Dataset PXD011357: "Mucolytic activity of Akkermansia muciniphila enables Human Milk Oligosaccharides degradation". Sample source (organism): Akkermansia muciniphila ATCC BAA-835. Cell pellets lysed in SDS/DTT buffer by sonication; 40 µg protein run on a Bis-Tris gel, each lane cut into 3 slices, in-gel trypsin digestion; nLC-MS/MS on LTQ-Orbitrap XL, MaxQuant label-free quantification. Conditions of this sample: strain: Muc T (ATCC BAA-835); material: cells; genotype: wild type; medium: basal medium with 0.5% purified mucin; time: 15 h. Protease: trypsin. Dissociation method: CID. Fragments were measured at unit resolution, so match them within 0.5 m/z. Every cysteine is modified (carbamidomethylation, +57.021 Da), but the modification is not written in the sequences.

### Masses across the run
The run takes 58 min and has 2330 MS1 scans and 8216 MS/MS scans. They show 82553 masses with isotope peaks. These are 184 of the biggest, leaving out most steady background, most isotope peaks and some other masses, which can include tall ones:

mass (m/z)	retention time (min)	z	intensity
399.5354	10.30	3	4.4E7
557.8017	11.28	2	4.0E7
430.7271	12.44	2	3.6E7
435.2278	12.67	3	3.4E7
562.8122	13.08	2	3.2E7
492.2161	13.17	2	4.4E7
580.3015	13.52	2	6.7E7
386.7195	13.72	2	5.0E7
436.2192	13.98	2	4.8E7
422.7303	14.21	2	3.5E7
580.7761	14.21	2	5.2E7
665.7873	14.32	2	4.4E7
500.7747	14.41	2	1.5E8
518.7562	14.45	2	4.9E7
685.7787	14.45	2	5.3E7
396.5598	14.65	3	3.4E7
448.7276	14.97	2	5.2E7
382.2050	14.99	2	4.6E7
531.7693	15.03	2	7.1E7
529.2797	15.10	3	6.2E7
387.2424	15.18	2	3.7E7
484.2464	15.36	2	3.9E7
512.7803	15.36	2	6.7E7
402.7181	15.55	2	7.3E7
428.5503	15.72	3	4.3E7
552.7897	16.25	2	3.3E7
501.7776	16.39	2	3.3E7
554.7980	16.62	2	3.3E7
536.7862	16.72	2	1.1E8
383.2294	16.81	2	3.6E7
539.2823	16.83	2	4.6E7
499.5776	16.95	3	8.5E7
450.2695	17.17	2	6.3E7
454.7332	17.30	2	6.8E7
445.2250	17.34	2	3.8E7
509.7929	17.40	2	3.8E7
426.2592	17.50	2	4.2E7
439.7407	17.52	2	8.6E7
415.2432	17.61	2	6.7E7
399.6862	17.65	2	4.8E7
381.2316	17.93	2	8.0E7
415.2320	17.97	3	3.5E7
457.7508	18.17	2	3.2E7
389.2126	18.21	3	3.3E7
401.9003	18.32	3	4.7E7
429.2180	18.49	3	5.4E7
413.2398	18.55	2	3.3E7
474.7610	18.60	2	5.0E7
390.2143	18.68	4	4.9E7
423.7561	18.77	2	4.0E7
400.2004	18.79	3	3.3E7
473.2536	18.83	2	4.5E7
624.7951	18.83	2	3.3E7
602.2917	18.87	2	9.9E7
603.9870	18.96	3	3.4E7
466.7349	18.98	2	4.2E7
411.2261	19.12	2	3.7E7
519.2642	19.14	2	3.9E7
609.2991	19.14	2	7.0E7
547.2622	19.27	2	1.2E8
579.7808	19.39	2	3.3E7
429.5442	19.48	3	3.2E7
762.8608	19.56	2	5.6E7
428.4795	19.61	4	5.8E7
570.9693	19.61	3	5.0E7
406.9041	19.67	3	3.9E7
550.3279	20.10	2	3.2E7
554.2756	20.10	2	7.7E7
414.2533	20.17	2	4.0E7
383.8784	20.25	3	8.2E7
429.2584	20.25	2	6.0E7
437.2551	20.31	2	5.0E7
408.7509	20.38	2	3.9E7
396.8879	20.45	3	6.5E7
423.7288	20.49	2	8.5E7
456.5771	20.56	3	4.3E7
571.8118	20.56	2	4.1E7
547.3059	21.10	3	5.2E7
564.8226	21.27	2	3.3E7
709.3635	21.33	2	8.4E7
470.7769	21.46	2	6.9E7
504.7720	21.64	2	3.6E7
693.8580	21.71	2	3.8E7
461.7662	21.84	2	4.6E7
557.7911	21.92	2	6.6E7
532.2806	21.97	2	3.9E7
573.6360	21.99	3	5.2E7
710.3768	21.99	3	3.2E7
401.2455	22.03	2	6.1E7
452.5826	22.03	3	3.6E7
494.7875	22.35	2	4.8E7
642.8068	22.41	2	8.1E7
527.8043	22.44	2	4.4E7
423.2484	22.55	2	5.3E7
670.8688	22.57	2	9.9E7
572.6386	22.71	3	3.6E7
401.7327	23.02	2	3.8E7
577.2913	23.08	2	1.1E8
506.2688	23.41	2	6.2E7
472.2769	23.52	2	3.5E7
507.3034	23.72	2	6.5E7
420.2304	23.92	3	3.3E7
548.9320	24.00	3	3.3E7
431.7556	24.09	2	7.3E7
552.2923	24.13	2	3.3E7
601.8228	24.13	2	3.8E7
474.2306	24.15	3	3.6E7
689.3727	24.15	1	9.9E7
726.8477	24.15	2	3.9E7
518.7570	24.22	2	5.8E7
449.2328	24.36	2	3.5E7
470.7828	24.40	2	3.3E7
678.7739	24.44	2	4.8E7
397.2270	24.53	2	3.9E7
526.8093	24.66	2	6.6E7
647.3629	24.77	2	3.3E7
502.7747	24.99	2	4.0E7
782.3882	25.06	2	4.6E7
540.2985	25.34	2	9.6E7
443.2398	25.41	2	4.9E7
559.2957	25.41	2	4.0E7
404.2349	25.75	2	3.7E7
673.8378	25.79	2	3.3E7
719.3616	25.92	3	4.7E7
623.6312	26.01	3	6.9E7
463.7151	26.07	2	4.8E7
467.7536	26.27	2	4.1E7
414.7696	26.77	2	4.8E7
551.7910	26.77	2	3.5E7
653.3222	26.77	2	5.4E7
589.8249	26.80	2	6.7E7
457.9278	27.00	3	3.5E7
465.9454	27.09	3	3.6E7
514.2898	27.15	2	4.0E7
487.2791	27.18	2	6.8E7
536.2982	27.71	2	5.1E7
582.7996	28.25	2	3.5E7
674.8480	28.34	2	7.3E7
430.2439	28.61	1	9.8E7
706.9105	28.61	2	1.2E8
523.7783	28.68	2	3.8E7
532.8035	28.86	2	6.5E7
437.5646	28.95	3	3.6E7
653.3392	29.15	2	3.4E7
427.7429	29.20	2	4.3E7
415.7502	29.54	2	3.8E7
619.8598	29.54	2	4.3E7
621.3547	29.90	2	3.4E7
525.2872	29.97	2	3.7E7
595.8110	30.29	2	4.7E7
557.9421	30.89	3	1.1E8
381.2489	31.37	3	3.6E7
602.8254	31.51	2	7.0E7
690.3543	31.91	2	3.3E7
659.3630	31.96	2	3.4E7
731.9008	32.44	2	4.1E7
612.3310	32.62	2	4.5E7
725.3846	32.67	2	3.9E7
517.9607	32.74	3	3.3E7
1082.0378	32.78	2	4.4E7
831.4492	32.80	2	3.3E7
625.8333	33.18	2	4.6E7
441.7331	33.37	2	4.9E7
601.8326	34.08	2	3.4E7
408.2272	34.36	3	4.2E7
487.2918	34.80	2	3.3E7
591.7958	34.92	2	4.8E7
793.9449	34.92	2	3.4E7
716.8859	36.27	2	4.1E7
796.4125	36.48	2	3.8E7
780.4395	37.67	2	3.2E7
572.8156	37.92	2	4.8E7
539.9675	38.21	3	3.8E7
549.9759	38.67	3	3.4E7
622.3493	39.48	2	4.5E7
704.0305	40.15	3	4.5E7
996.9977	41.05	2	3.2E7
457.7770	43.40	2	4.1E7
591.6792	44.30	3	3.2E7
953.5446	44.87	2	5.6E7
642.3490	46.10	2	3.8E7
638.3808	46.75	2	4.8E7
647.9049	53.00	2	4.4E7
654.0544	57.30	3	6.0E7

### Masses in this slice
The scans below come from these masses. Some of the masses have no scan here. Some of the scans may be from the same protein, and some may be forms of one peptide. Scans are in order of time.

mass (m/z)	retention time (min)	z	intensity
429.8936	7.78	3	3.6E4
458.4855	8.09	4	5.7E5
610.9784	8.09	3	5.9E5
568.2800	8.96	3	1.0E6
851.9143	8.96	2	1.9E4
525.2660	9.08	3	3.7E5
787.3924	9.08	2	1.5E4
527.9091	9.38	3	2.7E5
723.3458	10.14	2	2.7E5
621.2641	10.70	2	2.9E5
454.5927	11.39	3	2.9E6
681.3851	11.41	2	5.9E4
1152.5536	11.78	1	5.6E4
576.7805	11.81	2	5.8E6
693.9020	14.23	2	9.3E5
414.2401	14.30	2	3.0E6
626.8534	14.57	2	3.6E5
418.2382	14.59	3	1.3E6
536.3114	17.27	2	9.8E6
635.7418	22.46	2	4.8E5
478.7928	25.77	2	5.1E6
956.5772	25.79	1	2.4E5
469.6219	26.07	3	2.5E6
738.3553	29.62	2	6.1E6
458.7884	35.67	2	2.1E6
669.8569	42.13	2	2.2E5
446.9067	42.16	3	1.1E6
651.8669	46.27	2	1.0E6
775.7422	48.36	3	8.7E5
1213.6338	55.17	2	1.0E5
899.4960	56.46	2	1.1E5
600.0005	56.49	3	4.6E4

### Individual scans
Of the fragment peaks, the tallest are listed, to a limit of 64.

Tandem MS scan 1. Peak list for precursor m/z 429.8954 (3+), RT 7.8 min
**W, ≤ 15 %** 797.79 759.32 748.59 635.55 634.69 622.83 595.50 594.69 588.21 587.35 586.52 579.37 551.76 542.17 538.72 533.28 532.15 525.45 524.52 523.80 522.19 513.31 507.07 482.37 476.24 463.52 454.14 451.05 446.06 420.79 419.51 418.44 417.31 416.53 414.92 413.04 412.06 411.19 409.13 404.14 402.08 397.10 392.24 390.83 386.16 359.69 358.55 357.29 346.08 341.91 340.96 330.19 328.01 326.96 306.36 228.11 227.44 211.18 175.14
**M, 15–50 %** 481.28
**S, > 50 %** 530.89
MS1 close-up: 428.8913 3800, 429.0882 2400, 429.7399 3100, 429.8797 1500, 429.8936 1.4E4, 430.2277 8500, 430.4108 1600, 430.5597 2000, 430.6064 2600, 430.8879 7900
Fragment matches: y8++ at 481.28; y9++ at 530.89; b2 at 228.11
Sequence: VQVANQTDKER
ID confidence: 0.95

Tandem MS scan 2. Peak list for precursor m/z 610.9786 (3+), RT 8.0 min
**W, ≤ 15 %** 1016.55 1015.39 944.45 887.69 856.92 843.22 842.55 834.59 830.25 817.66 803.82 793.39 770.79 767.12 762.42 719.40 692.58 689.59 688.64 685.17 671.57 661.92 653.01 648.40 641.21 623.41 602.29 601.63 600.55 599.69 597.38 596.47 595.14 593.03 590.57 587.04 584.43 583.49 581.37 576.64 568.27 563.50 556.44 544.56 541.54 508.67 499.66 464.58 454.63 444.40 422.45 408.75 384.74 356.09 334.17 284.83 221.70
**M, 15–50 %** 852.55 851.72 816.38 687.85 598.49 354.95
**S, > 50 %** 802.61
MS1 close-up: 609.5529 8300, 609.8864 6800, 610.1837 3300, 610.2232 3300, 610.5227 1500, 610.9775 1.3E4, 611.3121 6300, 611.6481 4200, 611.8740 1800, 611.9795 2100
Fragment matches: y5 at 648.40; y6 at 719.40; y7 at 816.38; y9 at 1016.55; y13++ at 687.85; y15++ at 767.12; y16++ at 802.61; y17++ at 851.72; b10 at 944.45; b11 at 1015.39; y16-H2O++ at 793.39; b7-H2O at 623.41
Sequence: KVAGTPSSSEAPASEREK
ID confidence: 0.99

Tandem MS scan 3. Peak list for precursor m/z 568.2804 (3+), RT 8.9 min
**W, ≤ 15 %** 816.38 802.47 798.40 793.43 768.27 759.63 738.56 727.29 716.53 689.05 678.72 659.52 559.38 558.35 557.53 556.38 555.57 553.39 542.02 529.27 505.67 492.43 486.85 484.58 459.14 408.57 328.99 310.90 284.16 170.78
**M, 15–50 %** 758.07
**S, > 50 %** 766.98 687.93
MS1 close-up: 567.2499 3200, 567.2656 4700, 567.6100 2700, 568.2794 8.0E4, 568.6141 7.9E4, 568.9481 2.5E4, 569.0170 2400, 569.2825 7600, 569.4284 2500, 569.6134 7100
Compared with scan 2, this peptide measures about 128.09 Da lighter. Recurring here: that scan's y13++, y15++ and y16++.
Fragment matches: y13++ at 687.93; y14++ at 738.56; y15++ at 766.98; y16++ at 802.47; b2 at 170.78; b4 at 328.99; y15-H2O+++ at 505.67; y16-H2O++ at 793.43; y16-H2O+++ at 529.27; y15-H2O++ or y15-NH3++ at 758.07
Sequence: VAGTPSSSEAPASEREK
ID confidence: 0.90

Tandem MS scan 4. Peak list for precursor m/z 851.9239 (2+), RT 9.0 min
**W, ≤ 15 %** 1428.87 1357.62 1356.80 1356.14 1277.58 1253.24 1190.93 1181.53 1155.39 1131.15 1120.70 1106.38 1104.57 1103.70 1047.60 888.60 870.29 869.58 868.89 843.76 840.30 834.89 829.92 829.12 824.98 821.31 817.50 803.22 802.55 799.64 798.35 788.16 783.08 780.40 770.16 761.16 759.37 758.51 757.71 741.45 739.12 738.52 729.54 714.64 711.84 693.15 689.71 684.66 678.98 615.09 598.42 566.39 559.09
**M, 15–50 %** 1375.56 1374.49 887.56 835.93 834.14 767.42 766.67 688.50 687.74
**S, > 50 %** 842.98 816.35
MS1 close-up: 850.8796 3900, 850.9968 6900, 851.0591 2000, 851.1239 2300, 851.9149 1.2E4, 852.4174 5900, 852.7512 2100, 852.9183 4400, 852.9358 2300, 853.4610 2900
Fragment matches: y10 at 1103.70; y12 at 1277.58; y13 at 1374.49; y14++ at 738.52; y13-H2O at 1356.80; y13-H2O++ at 678.98; y13++ or b8 at 687.74; y7 or b9 at 816.35; y8 or b10 at 887.56; p-H2O++ at 842.98; y10 M+1 at 1104.57; y13 M+1 at 1375.56
Sequence: VAGTPSSSEAPASEREK
ID confidence: 0.90

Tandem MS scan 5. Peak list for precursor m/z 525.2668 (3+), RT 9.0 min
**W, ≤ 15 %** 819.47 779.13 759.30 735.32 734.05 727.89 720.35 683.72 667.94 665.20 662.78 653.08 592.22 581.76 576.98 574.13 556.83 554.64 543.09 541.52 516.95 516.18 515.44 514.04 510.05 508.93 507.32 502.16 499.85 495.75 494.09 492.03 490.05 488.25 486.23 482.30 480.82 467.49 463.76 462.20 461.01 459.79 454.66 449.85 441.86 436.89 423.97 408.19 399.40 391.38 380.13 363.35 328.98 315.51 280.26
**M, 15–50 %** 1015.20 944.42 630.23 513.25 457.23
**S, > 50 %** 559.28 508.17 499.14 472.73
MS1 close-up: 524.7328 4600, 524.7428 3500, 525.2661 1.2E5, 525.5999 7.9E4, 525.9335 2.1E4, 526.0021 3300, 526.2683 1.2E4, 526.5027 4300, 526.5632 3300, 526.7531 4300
Against scan 2, this peptide measures about 257.14 Da lighter. The peaks in common include that scan's b10. Moved by the same mass: that scan's y6 to 462.20 (y4 here), y7 to 559.28 (y5 here), y9 to 759.30 (y7 here).
Fragment matches: y4 at 462.20; y5 at 559.28; y5++ at 280.26; y6 at 630.23; y7 at 759.30; b5 at 457.23; b9++ at 408.19; b10 at 944.42; b10++ at 472.73; b11++ at 508.17; b12++ at 556.83; b13++ at 592.22; b9-H2O++ at 399.40; b10-H2O++ at 463.76; b11-H2O++ at 499.14
Sequence: KVAGTPSSSEAPASER
ID confidence: 0.99

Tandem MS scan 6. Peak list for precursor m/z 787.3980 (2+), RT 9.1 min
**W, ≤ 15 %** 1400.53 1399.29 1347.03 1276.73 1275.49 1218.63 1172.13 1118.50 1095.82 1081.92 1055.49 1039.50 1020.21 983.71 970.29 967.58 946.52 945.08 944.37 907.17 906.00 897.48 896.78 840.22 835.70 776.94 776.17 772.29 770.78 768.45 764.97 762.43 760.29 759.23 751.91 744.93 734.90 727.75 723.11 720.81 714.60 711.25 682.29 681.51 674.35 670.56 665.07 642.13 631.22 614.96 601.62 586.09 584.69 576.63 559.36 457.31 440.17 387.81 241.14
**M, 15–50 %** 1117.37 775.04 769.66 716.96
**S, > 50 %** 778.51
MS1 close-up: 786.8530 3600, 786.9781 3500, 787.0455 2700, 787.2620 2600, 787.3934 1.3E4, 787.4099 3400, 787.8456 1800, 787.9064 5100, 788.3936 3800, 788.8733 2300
Same neutral mass as scan 5, at another charge and at about the same time. The peaks in common include scan 5's b5, b10 and y7.
Fragment matches: y7 at 759.23; y10 at 1020.21; y11 at 1117.37; y12 at 1218.63; y13 at 1275.49; b5 at 457.31; b10 at 944.37; y15-H2O++ at 714.60; b5-NH3 at 440.17; b8-NH3 at 711.25; y5 or y11++ at 559.36; p-H2O++ at 778.51; y11 M+1 at 1118.50
Sequence: KVAGTPSSSEAPASER
ID confidence: 0.99

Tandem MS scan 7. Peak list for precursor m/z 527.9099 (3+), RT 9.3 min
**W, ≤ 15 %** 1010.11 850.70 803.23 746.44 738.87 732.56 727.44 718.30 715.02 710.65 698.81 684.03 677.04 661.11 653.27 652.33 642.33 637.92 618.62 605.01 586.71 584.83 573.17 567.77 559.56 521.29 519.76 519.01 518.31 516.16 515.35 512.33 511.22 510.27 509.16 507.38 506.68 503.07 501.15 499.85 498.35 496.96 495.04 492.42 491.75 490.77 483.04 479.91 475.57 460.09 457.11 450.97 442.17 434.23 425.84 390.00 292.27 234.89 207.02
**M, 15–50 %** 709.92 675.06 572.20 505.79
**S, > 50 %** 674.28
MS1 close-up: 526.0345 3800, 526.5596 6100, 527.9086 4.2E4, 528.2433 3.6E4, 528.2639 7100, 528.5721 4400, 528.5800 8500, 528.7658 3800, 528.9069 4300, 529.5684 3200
Fragment matches: y6 at 572.20; y11++ at 567.77; y13++ at 674.28; b3 at 292.27; b8++ at 425.84; b9++ at 505.79; b14++ at 718.30; a2 at 207.02; y6 M+1 at 573.17
Sequence: YAGRPSM[Oxidation]ACPAEGAK
ID confidence: 0.99

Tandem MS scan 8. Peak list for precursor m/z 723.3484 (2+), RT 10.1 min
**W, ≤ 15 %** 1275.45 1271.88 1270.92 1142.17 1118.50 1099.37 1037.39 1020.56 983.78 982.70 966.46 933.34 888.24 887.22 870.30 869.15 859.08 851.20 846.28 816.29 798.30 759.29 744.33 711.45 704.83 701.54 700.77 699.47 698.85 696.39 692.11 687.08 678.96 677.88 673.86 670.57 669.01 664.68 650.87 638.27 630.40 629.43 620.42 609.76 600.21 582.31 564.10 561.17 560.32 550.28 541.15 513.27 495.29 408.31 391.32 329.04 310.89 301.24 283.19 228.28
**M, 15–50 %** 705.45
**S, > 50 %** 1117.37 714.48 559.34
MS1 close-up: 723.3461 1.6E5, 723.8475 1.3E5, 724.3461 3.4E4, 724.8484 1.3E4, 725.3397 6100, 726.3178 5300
Relative to scan 5, the neutral mass is about 128.10 Da lighter. Recurring here: that scan's y6 and y7. Shifted by that mass: that scan's b5 to 329.04 (b4 here), b10 to 816.29 (b9 here).
Fragment matches: y6 at 630.40; y7 at 759.29; y8 at 846.28; y9 at 933.34; y10 at 1020.56; y11 at 1117.37; y12++ at 609.76; y13 at 1275.45; y13++ at 638.27; y14++ at 673.86; b4 at 329.04; b7 at 600.21; b9 at 816.29; b10 at 887.22; y11-H2O at 1099.37; y11-H2O++ at 550.28; y13-H2O++ at 629.43; b7-H2O at 582.31; b9-H2O at 798.30; b10-H2O at 869.15; a4 at 301.24; y5 or y11++ at 559.34; p-H2O++ at 714.48; b10-H2O M+1 at 870.30; b10 M+1 at 888.24; y11 M+1 at 1118.50
Sequence: VAGTPSSSEAPASER
ID confidence: 0.99

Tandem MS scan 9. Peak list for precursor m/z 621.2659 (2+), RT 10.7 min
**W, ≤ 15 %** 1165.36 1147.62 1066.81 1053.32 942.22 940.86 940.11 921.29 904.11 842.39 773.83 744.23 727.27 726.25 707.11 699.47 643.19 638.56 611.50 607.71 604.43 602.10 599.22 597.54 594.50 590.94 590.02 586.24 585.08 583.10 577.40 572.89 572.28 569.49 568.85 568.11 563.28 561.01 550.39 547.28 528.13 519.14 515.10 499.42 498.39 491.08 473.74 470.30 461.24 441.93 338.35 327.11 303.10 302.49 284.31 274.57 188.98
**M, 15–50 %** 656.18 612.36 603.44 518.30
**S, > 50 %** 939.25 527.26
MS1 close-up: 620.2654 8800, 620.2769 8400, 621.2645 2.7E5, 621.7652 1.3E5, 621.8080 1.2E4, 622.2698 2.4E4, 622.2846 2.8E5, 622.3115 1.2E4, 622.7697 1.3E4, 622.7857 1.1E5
Fragment matches: y4 at 599.22; y5 at 656.18; y6 at 727.27; y7 at 842.39; y8 at 939.25; y8++ at 470.30; y9 at 1053.32; y9++ at 527.26; b5 at 515.10; b6 at 586.24; b9 at 904.11; y8-H2O at 921.29; y9-H2O++ at 518.30; y10-H2O++ at 568.85; b6-H2O at 568.11; b8-H2O at 726.25; p-H2O++ at 612.36; y8 M+1 at 940.11
Sequence: STNPDAGTCYR
ID confidence: 0.99

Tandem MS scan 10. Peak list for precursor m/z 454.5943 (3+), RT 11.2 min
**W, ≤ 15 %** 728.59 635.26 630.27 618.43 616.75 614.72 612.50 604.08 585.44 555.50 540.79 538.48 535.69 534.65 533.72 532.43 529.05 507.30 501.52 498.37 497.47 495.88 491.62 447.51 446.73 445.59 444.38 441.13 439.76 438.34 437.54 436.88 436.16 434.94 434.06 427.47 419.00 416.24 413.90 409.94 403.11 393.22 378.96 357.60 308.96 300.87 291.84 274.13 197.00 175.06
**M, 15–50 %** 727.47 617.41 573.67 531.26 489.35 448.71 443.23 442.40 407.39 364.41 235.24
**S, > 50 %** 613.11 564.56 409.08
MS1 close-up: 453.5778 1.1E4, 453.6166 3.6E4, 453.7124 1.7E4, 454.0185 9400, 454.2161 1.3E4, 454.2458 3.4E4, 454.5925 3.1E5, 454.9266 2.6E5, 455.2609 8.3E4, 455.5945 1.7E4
Fragment matches: y1 at 175.06; y5 at 531.26; y6 at 630.27; y7 at 727.47; y7++ at 364.41; y11++ at 564.56; y12++ at 613.11; y12+++ at 409.08; b2 at 235.24; b5 at 507.30; b6 at 635.26; b8++ at 416.24; b3-H2O at 274.13; b8-H2O++ at 407.39; p-H2O+++ at 448.71; y5 M+1 at 532.43; y7 M+1 at 728.59
Sequence: HPGSQKPVSGVIR
ID confidence: 0.99

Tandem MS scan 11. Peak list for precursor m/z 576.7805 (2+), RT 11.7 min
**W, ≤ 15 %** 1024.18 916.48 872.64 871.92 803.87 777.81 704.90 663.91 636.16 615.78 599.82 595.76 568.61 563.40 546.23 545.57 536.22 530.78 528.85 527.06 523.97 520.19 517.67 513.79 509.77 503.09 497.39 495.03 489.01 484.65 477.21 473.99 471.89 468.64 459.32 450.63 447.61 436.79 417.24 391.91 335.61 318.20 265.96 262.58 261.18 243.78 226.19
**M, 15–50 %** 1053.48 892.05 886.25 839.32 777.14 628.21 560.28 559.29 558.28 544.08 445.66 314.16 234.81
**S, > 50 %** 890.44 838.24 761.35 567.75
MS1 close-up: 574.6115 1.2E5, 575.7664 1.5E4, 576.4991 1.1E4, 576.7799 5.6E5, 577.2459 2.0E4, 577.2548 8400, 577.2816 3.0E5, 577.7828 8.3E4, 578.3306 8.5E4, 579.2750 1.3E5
Fragment matches: y2 at 261.18; y7 at 761.35; y8 at 890.44; y8++ at 445.66; y9 at 1053.48; b5 at 536.22; y8-H2O++ at 436.79; p-H2O++ at 567.75
Sequence: VYEGSQIDNK
ID confidence: 0.99

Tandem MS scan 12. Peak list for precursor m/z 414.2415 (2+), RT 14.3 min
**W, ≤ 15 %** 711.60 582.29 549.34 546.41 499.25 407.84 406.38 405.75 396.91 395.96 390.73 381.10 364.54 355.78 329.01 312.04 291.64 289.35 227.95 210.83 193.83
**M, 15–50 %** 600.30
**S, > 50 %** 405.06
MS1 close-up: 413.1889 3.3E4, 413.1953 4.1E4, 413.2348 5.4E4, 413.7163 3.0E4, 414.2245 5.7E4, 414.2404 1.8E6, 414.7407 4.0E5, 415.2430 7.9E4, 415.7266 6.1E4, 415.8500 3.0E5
Fragment matches: y4 at 499.25; y5 at 600.30; b2 at 227.95; b3 at 329.01; b2-NH3 at 210.83; p-H2O++ at 405.06
Sequence: VQTPLNR
ID confidence: 0.98

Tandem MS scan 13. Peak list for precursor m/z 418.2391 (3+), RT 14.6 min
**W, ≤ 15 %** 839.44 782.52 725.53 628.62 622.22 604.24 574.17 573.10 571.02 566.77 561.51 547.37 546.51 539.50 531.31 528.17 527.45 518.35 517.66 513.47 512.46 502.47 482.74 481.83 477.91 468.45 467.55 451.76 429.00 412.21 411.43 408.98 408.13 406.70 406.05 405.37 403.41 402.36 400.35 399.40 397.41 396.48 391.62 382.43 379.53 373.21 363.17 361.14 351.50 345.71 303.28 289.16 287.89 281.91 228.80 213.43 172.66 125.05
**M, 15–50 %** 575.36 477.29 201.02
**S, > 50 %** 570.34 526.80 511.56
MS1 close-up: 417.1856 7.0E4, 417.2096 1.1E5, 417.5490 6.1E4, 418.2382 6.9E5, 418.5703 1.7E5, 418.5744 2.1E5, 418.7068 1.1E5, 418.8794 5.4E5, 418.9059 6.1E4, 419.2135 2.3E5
Fragment matches: y2 at 303.28; y6 at 725.53; y7 at 782.52; y8 at 839.44; y9++ at 477.29; y10++ at 526.80; y11++ at 570.34; b2 at 201.02; b6 at 528.17; y11-H2O++ at 561.51; b9++ or y8-H2O++ at 411.43
Sequence: LSVNGGPPVEKR
ID confidence: 0.99

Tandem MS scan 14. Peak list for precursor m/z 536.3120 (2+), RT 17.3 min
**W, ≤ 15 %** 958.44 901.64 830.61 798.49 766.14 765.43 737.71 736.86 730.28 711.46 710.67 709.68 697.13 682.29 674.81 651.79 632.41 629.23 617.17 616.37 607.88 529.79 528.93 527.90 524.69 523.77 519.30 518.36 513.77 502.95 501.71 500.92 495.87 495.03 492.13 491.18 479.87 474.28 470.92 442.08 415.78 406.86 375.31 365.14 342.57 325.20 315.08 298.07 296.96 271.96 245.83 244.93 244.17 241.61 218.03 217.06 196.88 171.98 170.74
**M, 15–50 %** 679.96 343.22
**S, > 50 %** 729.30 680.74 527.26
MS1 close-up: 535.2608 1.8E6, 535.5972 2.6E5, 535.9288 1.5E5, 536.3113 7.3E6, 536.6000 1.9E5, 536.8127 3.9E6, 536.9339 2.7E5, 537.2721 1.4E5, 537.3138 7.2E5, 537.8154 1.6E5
Fragment matches: y6 at 632.41; y7 at 729.30; y8 at 830.61; y8++ at 415.78; y9 at 901.64; y10 at 958.44; b4 at 343.22; b4-H2O at 325.20; p-H2O++ at 527.26; y7 M+1 at 730.28
Sequence: LGATPGTVTVR
ID confidence: 0.99

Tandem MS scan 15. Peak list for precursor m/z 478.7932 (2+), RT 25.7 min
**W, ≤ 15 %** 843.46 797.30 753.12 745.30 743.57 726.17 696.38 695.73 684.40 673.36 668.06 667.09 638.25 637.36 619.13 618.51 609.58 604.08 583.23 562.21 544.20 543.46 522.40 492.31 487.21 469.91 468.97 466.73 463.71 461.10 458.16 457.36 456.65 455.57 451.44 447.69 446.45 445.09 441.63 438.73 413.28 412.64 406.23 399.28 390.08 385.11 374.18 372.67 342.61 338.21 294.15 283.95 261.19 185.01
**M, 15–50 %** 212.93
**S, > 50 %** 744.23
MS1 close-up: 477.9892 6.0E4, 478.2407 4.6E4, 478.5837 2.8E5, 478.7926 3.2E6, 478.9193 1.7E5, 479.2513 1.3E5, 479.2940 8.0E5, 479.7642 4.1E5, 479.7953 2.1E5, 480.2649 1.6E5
Fragment matches: y3 at 261.19; y4 at 374.18; y6 at 544.20; y7 at 673.36; y8 at 744.23; y8++ at 372.67; y9 at 843.46; b2 at 212.93; b3 at 283.95; b6 at 583.23; b7 at 696.38; a2 at 185.01; a4 at 385.11; y8 M+1 at 745.30
Sequence: LVAEGLIGGK
ID confidence: 0.99

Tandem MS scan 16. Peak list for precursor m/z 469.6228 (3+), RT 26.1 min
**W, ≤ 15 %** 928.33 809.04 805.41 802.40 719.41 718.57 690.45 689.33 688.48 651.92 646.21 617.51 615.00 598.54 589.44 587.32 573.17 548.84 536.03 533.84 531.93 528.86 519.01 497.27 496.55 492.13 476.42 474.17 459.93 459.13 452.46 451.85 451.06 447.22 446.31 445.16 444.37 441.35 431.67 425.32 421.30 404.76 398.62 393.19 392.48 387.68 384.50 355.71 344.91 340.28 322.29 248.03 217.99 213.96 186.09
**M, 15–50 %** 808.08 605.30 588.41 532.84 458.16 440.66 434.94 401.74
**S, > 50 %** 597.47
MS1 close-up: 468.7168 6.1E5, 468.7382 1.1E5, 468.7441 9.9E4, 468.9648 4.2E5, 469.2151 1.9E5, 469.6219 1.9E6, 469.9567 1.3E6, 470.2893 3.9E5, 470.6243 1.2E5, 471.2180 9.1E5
Fragment matches: y4 at 492.13; y5 at 605.30; y8 at 928.33; y9++ at 528.86; y10++ at 597.47; y10+++ at 398.62; b2 at 213.96; b6 at 689.33; b7 at 802.40; b7++ at 401.74; b8++ at 458.16; y4-H2O at 474.17; y5-H2O at 587.32; a2 at 186.09; y10-H2O++ or y5-NH3 at 588.41
Sequence: NVHKPLIIFTPK
ID confidence: 0.99

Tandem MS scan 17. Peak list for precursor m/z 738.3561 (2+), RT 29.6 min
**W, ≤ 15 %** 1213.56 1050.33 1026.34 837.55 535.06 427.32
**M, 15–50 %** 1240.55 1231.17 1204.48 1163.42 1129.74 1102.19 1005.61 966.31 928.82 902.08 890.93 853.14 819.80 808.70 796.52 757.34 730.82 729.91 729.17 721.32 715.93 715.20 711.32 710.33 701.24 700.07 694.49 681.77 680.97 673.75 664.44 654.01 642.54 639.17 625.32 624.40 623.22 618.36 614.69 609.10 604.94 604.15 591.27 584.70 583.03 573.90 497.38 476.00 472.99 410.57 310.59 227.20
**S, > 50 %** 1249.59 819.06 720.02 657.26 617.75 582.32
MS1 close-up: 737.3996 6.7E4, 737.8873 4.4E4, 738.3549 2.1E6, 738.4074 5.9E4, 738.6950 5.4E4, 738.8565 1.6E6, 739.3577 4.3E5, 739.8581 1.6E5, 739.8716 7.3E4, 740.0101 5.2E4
Fragment matches: y4 at 476.00; y5 at 623.22; y7 at 819.06; y11 at 1249.59; y11++ at 625.32; y12++ at 681.77; b2 at 227.20; b6 at 657.26; b8 at 853.14; b6-H2O at 639.17; p-H2O++ at 729.17
Sequence: ILEDDAPVFEDGR
ID confidence: 0.99

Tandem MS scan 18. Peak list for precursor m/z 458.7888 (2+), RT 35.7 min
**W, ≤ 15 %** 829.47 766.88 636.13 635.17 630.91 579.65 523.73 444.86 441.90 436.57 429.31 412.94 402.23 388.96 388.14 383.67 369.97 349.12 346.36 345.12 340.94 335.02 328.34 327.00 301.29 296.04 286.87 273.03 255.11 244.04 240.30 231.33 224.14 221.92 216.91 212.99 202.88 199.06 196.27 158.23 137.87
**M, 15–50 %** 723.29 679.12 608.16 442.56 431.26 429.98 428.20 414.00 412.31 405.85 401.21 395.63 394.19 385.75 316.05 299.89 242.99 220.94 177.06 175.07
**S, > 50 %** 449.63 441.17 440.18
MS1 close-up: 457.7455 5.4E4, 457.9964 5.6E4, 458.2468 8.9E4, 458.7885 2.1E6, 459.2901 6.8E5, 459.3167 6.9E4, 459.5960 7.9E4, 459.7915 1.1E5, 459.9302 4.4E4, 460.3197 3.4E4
Fragment matches: no assignments
Sequence: no confident match

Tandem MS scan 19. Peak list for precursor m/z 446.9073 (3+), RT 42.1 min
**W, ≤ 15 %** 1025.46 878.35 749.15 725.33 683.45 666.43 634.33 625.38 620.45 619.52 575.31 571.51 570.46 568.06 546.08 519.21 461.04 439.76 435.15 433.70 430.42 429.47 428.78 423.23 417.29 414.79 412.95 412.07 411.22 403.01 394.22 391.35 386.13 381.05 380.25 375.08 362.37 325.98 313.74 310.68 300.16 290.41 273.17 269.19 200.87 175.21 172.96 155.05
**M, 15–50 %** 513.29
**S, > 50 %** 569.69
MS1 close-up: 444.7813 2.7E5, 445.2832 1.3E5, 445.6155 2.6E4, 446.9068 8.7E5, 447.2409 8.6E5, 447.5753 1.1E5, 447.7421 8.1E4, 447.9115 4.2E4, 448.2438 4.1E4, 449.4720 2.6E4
Fragment matches: y6++ at 375.08; y7 at 878.35; y7++ at 439.76; y8++ at 513.29; y9++ at 569.69; y9+++ at 380.25; y10++ at 634.33; b2 at 200.87; y10-H2O++ at 625.38; a2 at 172.96
Sequence: AELFEEFLGKR
ID confidence: 0.99

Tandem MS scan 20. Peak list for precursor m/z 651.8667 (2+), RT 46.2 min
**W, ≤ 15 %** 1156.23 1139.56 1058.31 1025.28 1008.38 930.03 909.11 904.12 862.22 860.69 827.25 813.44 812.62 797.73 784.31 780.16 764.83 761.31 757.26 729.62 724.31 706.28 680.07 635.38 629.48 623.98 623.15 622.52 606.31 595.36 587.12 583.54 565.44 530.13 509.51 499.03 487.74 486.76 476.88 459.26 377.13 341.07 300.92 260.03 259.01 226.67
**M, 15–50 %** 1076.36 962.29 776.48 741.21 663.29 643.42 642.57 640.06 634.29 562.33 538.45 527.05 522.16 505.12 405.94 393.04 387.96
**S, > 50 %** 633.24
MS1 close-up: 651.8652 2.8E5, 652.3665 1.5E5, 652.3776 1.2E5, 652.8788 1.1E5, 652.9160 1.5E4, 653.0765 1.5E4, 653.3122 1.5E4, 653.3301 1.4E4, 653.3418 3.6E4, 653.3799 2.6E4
Fragment matches: y3 at 377.13; y4 at 505.12; y5 at 562.33; y6 at 663.29; y7 at 776.48; y8 at 962.29; y9 at 1076.36; y9++ at 538.45; y10++ at 595.36; b3 at 341.07; b4 at 527.05; b5 at 640.06; b6 at 741.21; b9 at 1025.28; b10 at 1156.23; y9-H2O at 1058.31; b5-NH3 at 623.15; b6-NH3 at 724.31; b7-H2O at 780.16; b9-NH3 at 1008.38; a4 at 499.03; p-H2O++ at 642.57
Sequence: LLNWLTGQVMK
ID confidence: 0.99

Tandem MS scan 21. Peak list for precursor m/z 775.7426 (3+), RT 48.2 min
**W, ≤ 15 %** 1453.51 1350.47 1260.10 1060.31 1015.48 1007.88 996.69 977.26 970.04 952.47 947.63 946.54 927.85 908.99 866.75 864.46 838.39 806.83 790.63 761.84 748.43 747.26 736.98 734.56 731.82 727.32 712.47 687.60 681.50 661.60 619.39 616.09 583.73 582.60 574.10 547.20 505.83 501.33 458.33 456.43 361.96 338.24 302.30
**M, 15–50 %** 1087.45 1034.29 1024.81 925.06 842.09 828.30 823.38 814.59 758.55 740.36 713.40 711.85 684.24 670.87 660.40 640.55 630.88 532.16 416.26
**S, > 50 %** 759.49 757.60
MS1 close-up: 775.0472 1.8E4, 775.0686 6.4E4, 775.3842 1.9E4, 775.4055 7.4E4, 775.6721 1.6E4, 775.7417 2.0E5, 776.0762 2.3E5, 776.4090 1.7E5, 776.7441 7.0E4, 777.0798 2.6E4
Fragment matches: no assignments
Sequence: not identified

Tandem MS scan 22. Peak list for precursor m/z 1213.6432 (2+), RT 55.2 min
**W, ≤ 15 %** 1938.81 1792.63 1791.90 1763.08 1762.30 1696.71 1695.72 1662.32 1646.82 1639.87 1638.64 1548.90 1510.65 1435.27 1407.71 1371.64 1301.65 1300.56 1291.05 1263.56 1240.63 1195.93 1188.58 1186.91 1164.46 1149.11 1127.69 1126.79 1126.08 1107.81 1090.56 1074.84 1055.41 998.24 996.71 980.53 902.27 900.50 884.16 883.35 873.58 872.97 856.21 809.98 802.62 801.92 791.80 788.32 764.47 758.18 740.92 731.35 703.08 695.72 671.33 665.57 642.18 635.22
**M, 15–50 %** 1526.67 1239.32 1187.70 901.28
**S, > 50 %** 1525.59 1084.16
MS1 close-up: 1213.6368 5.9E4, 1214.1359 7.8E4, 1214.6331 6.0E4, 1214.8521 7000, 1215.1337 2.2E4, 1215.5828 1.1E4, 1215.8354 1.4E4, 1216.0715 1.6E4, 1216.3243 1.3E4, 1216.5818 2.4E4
Fragment matches: y5 at 635.22; y9 at 1090.56; y10 at 1187.70; y11 at 1300.56; y12 at 1371.64; y14 at 1525.59; y15 at 1638.64; y16 at 1695.72; y20++ at 1084.16; b6 at 731.35; b7 at 788.32; b8 at 901.28; b9 at 998.24; b10 at 1055.41; b11 at 1126.08; b12 at 1239.32; b18 at 1938.81; b8-H2O at 883.35; a6 at 703.08; b8-H2O M+1 at 884.16; b8 M+1 at 902.27; y10 M+1 at 1188.58; y11 M+1 at 1301.65; y14 M+1 at 1526.67; y16 M+1 at 1696.71
Sequence: VCPTCLGLPGALPVLNEFAIER
ID confidence: 0.90

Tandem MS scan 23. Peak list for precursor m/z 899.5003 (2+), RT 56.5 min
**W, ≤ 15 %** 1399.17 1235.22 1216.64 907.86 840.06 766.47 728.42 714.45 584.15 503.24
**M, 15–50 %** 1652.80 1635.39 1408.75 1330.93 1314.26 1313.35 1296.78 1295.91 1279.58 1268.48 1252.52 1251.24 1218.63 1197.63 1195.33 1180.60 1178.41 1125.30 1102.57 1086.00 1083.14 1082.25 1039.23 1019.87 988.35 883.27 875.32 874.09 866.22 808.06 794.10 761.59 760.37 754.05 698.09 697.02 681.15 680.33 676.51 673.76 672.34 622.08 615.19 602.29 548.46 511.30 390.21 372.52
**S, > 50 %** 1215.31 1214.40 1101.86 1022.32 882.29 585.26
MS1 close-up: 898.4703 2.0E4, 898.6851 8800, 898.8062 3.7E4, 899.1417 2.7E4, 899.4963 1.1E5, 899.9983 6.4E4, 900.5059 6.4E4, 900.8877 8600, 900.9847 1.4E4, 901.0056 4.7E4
Fragment matches: y3 at 390.21; y4 at 503.24; y5 at 602.29; y7 at 760.37; y10 at 1101.86; y11 at 1214.40; b5 at 584.15; b12 at 1295.91; b13 at 1408.75; y5-NH3 at 585.26; y11-NH3 at 1197.63; b6-NH3 at 680.33; y11 M+1 at 1215.31; b12 M+1 at 1296.78
Sequence: IANWVINNISAVLNEK
ID confidence: 0.99

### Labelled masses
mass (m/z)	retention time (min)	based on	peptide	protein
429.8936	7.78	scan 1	VQVANQTDKER	Glycoside hydrolase family 2 sugar binding (B2UP07)
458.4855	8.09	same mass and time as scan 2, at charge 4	KVAGTPSSSEAPASEREK	Glycoside hydrolase family 2 sugar binding (B2UP07)
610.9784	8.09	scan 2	KVAGTPSSSEAPASEREK	Glycoside hydrolase family 2 sugar binding (B2UP07)
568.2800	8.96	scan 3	VAGTPSSSEAPASEREK	Glycoside hydrolase family 2 sugar binding (B2UP07)
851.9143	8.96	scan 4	VAGTPSSSEAPASEREK	Glycoside hydrolase family 2 sugar binding (B2UP07)
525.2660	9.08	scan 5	KVAGTPSSSEAPASER	Glycoside hydrolase family 2 sugar binding (B2UP07)
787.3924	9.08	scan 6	KVAGTPSSSEAPASER	Glycoside hydrolase family 2 sugar binding (B2UP07)
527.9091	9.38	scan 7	YAGRPSM[Oxidation]ACPAEGAK	oxoglutarate dehydrogenase (succinyl-transferring) (B2UM67)
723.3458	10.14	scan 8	VAGTPSSSEAPASER	Glycoside hydrolase family 2 sugar binding (B2UP07)
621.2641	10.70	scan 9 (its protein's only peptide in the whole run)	STNPDAGTCYR	thiE (rests on one peptide)
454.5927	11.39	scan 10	HPGSQKPVSGVIR	Glycoside hydrolase family 2 sugar binding (B2UP07)
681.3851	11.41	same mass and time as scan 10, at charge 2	HPGSQKPVSGVIR	Glycoside hydrolase family 2 sugar binding (B2UP07)
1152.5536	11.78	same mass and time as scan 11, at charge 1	VYEGSQIDNK	P-type Ca(2+) transporter (B2UMB2)
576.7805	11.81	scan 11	VYEGSQIDNK	P-type Ca(2+) transporter (B2UMB2)
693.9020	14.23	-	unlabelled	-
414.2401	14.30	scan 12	VQTPLNR	P-type Ca(2+) transporter (B2UMB2)
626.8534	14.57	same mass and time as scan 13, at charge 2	LSVNGGPPVEKR	Glycoside hydrolase family 2 sugar binding (B2UP07)
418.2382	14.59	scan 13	LSVNGGPPVEKR	Glycoside hydrolase family 2 sugar binding (B2UP07)
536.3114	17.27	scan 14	LGATPGTVTVR	Glycoside hydrolase family 2 sugar binding (B2UP07)
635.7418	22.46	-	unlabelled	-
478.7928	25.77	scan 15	LVAEGLIGGK	Glycoside hydrolase family 2 sugar binding (B2UP07)
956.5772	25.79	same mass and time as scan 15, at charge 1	LVAEGLIGGK	Glycoside hydrolase family 2 sugar binding (B2UP07)
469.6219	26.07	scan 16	NVHKPLIIFTPK	oxoglutarate dehydrogenase (succinyl-transferring) (B2UM67)
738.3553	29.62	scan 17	ILEDDAPVFEDGR	P-type Ca(2+) transporter (B2UMB2)
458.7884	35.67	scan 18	unlabelled	-
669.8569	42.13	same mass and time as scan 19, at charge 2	AELFEEFLGKR	oxoglutarate dehydrogenase (succinyl-transferring) (B2UM67)
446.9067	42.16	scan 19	AELFEEFLGKR	oxoglutarate dehydrogenase (succinyl-transferring) (B2UM67)
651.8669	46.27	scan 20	LLNWLTGQVMK	gatB
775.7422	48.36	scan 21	unlabelled	-
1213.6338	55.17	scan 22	VCPTCLGLPGALPVLNEFAIER	gatB
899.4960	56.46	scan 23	IANWVINNISAVLNEK	gatB
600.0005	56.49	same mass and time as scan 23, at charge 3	IANWVINNISAVLNEK	gatB

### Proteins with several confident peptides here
- Scans 1, 2, 3, 4, 5, 6, 8, 10, 13, 14 and 15: 9 peptides of Glycoside hydrolase family 2 sugar binding (Amuc_0539, B2UP07). These scans cover residues 250-260, 669-680, 718-727, 818-828, 833-845 and 867-884 of its 913 residues.
- Scans 7, 16 and 19: 3 peptides of oxoglutarate dehydrogenase (succinyl-transferring) (Amuc_1693, B2UM67). These scans cover residues 193-203, 754-765 and 886-900 of its 921 residues.
- Scans 11, 12 and 17: 3 peptides of P-type Ca(2+) transporter (Amuc_0218, B2UMB2). These scans cover residues 218-234 and 503-515 of its 918 residues.
- Scans 20, 22 and 23: 3 peptides of Aspartyl/glutamyl-tRNA(Asn/Gln) amidotransferase subunit B (gatB, B2UMA7). These scans cover residues 40-61, 353-368 and 456-466 of its 488 residues.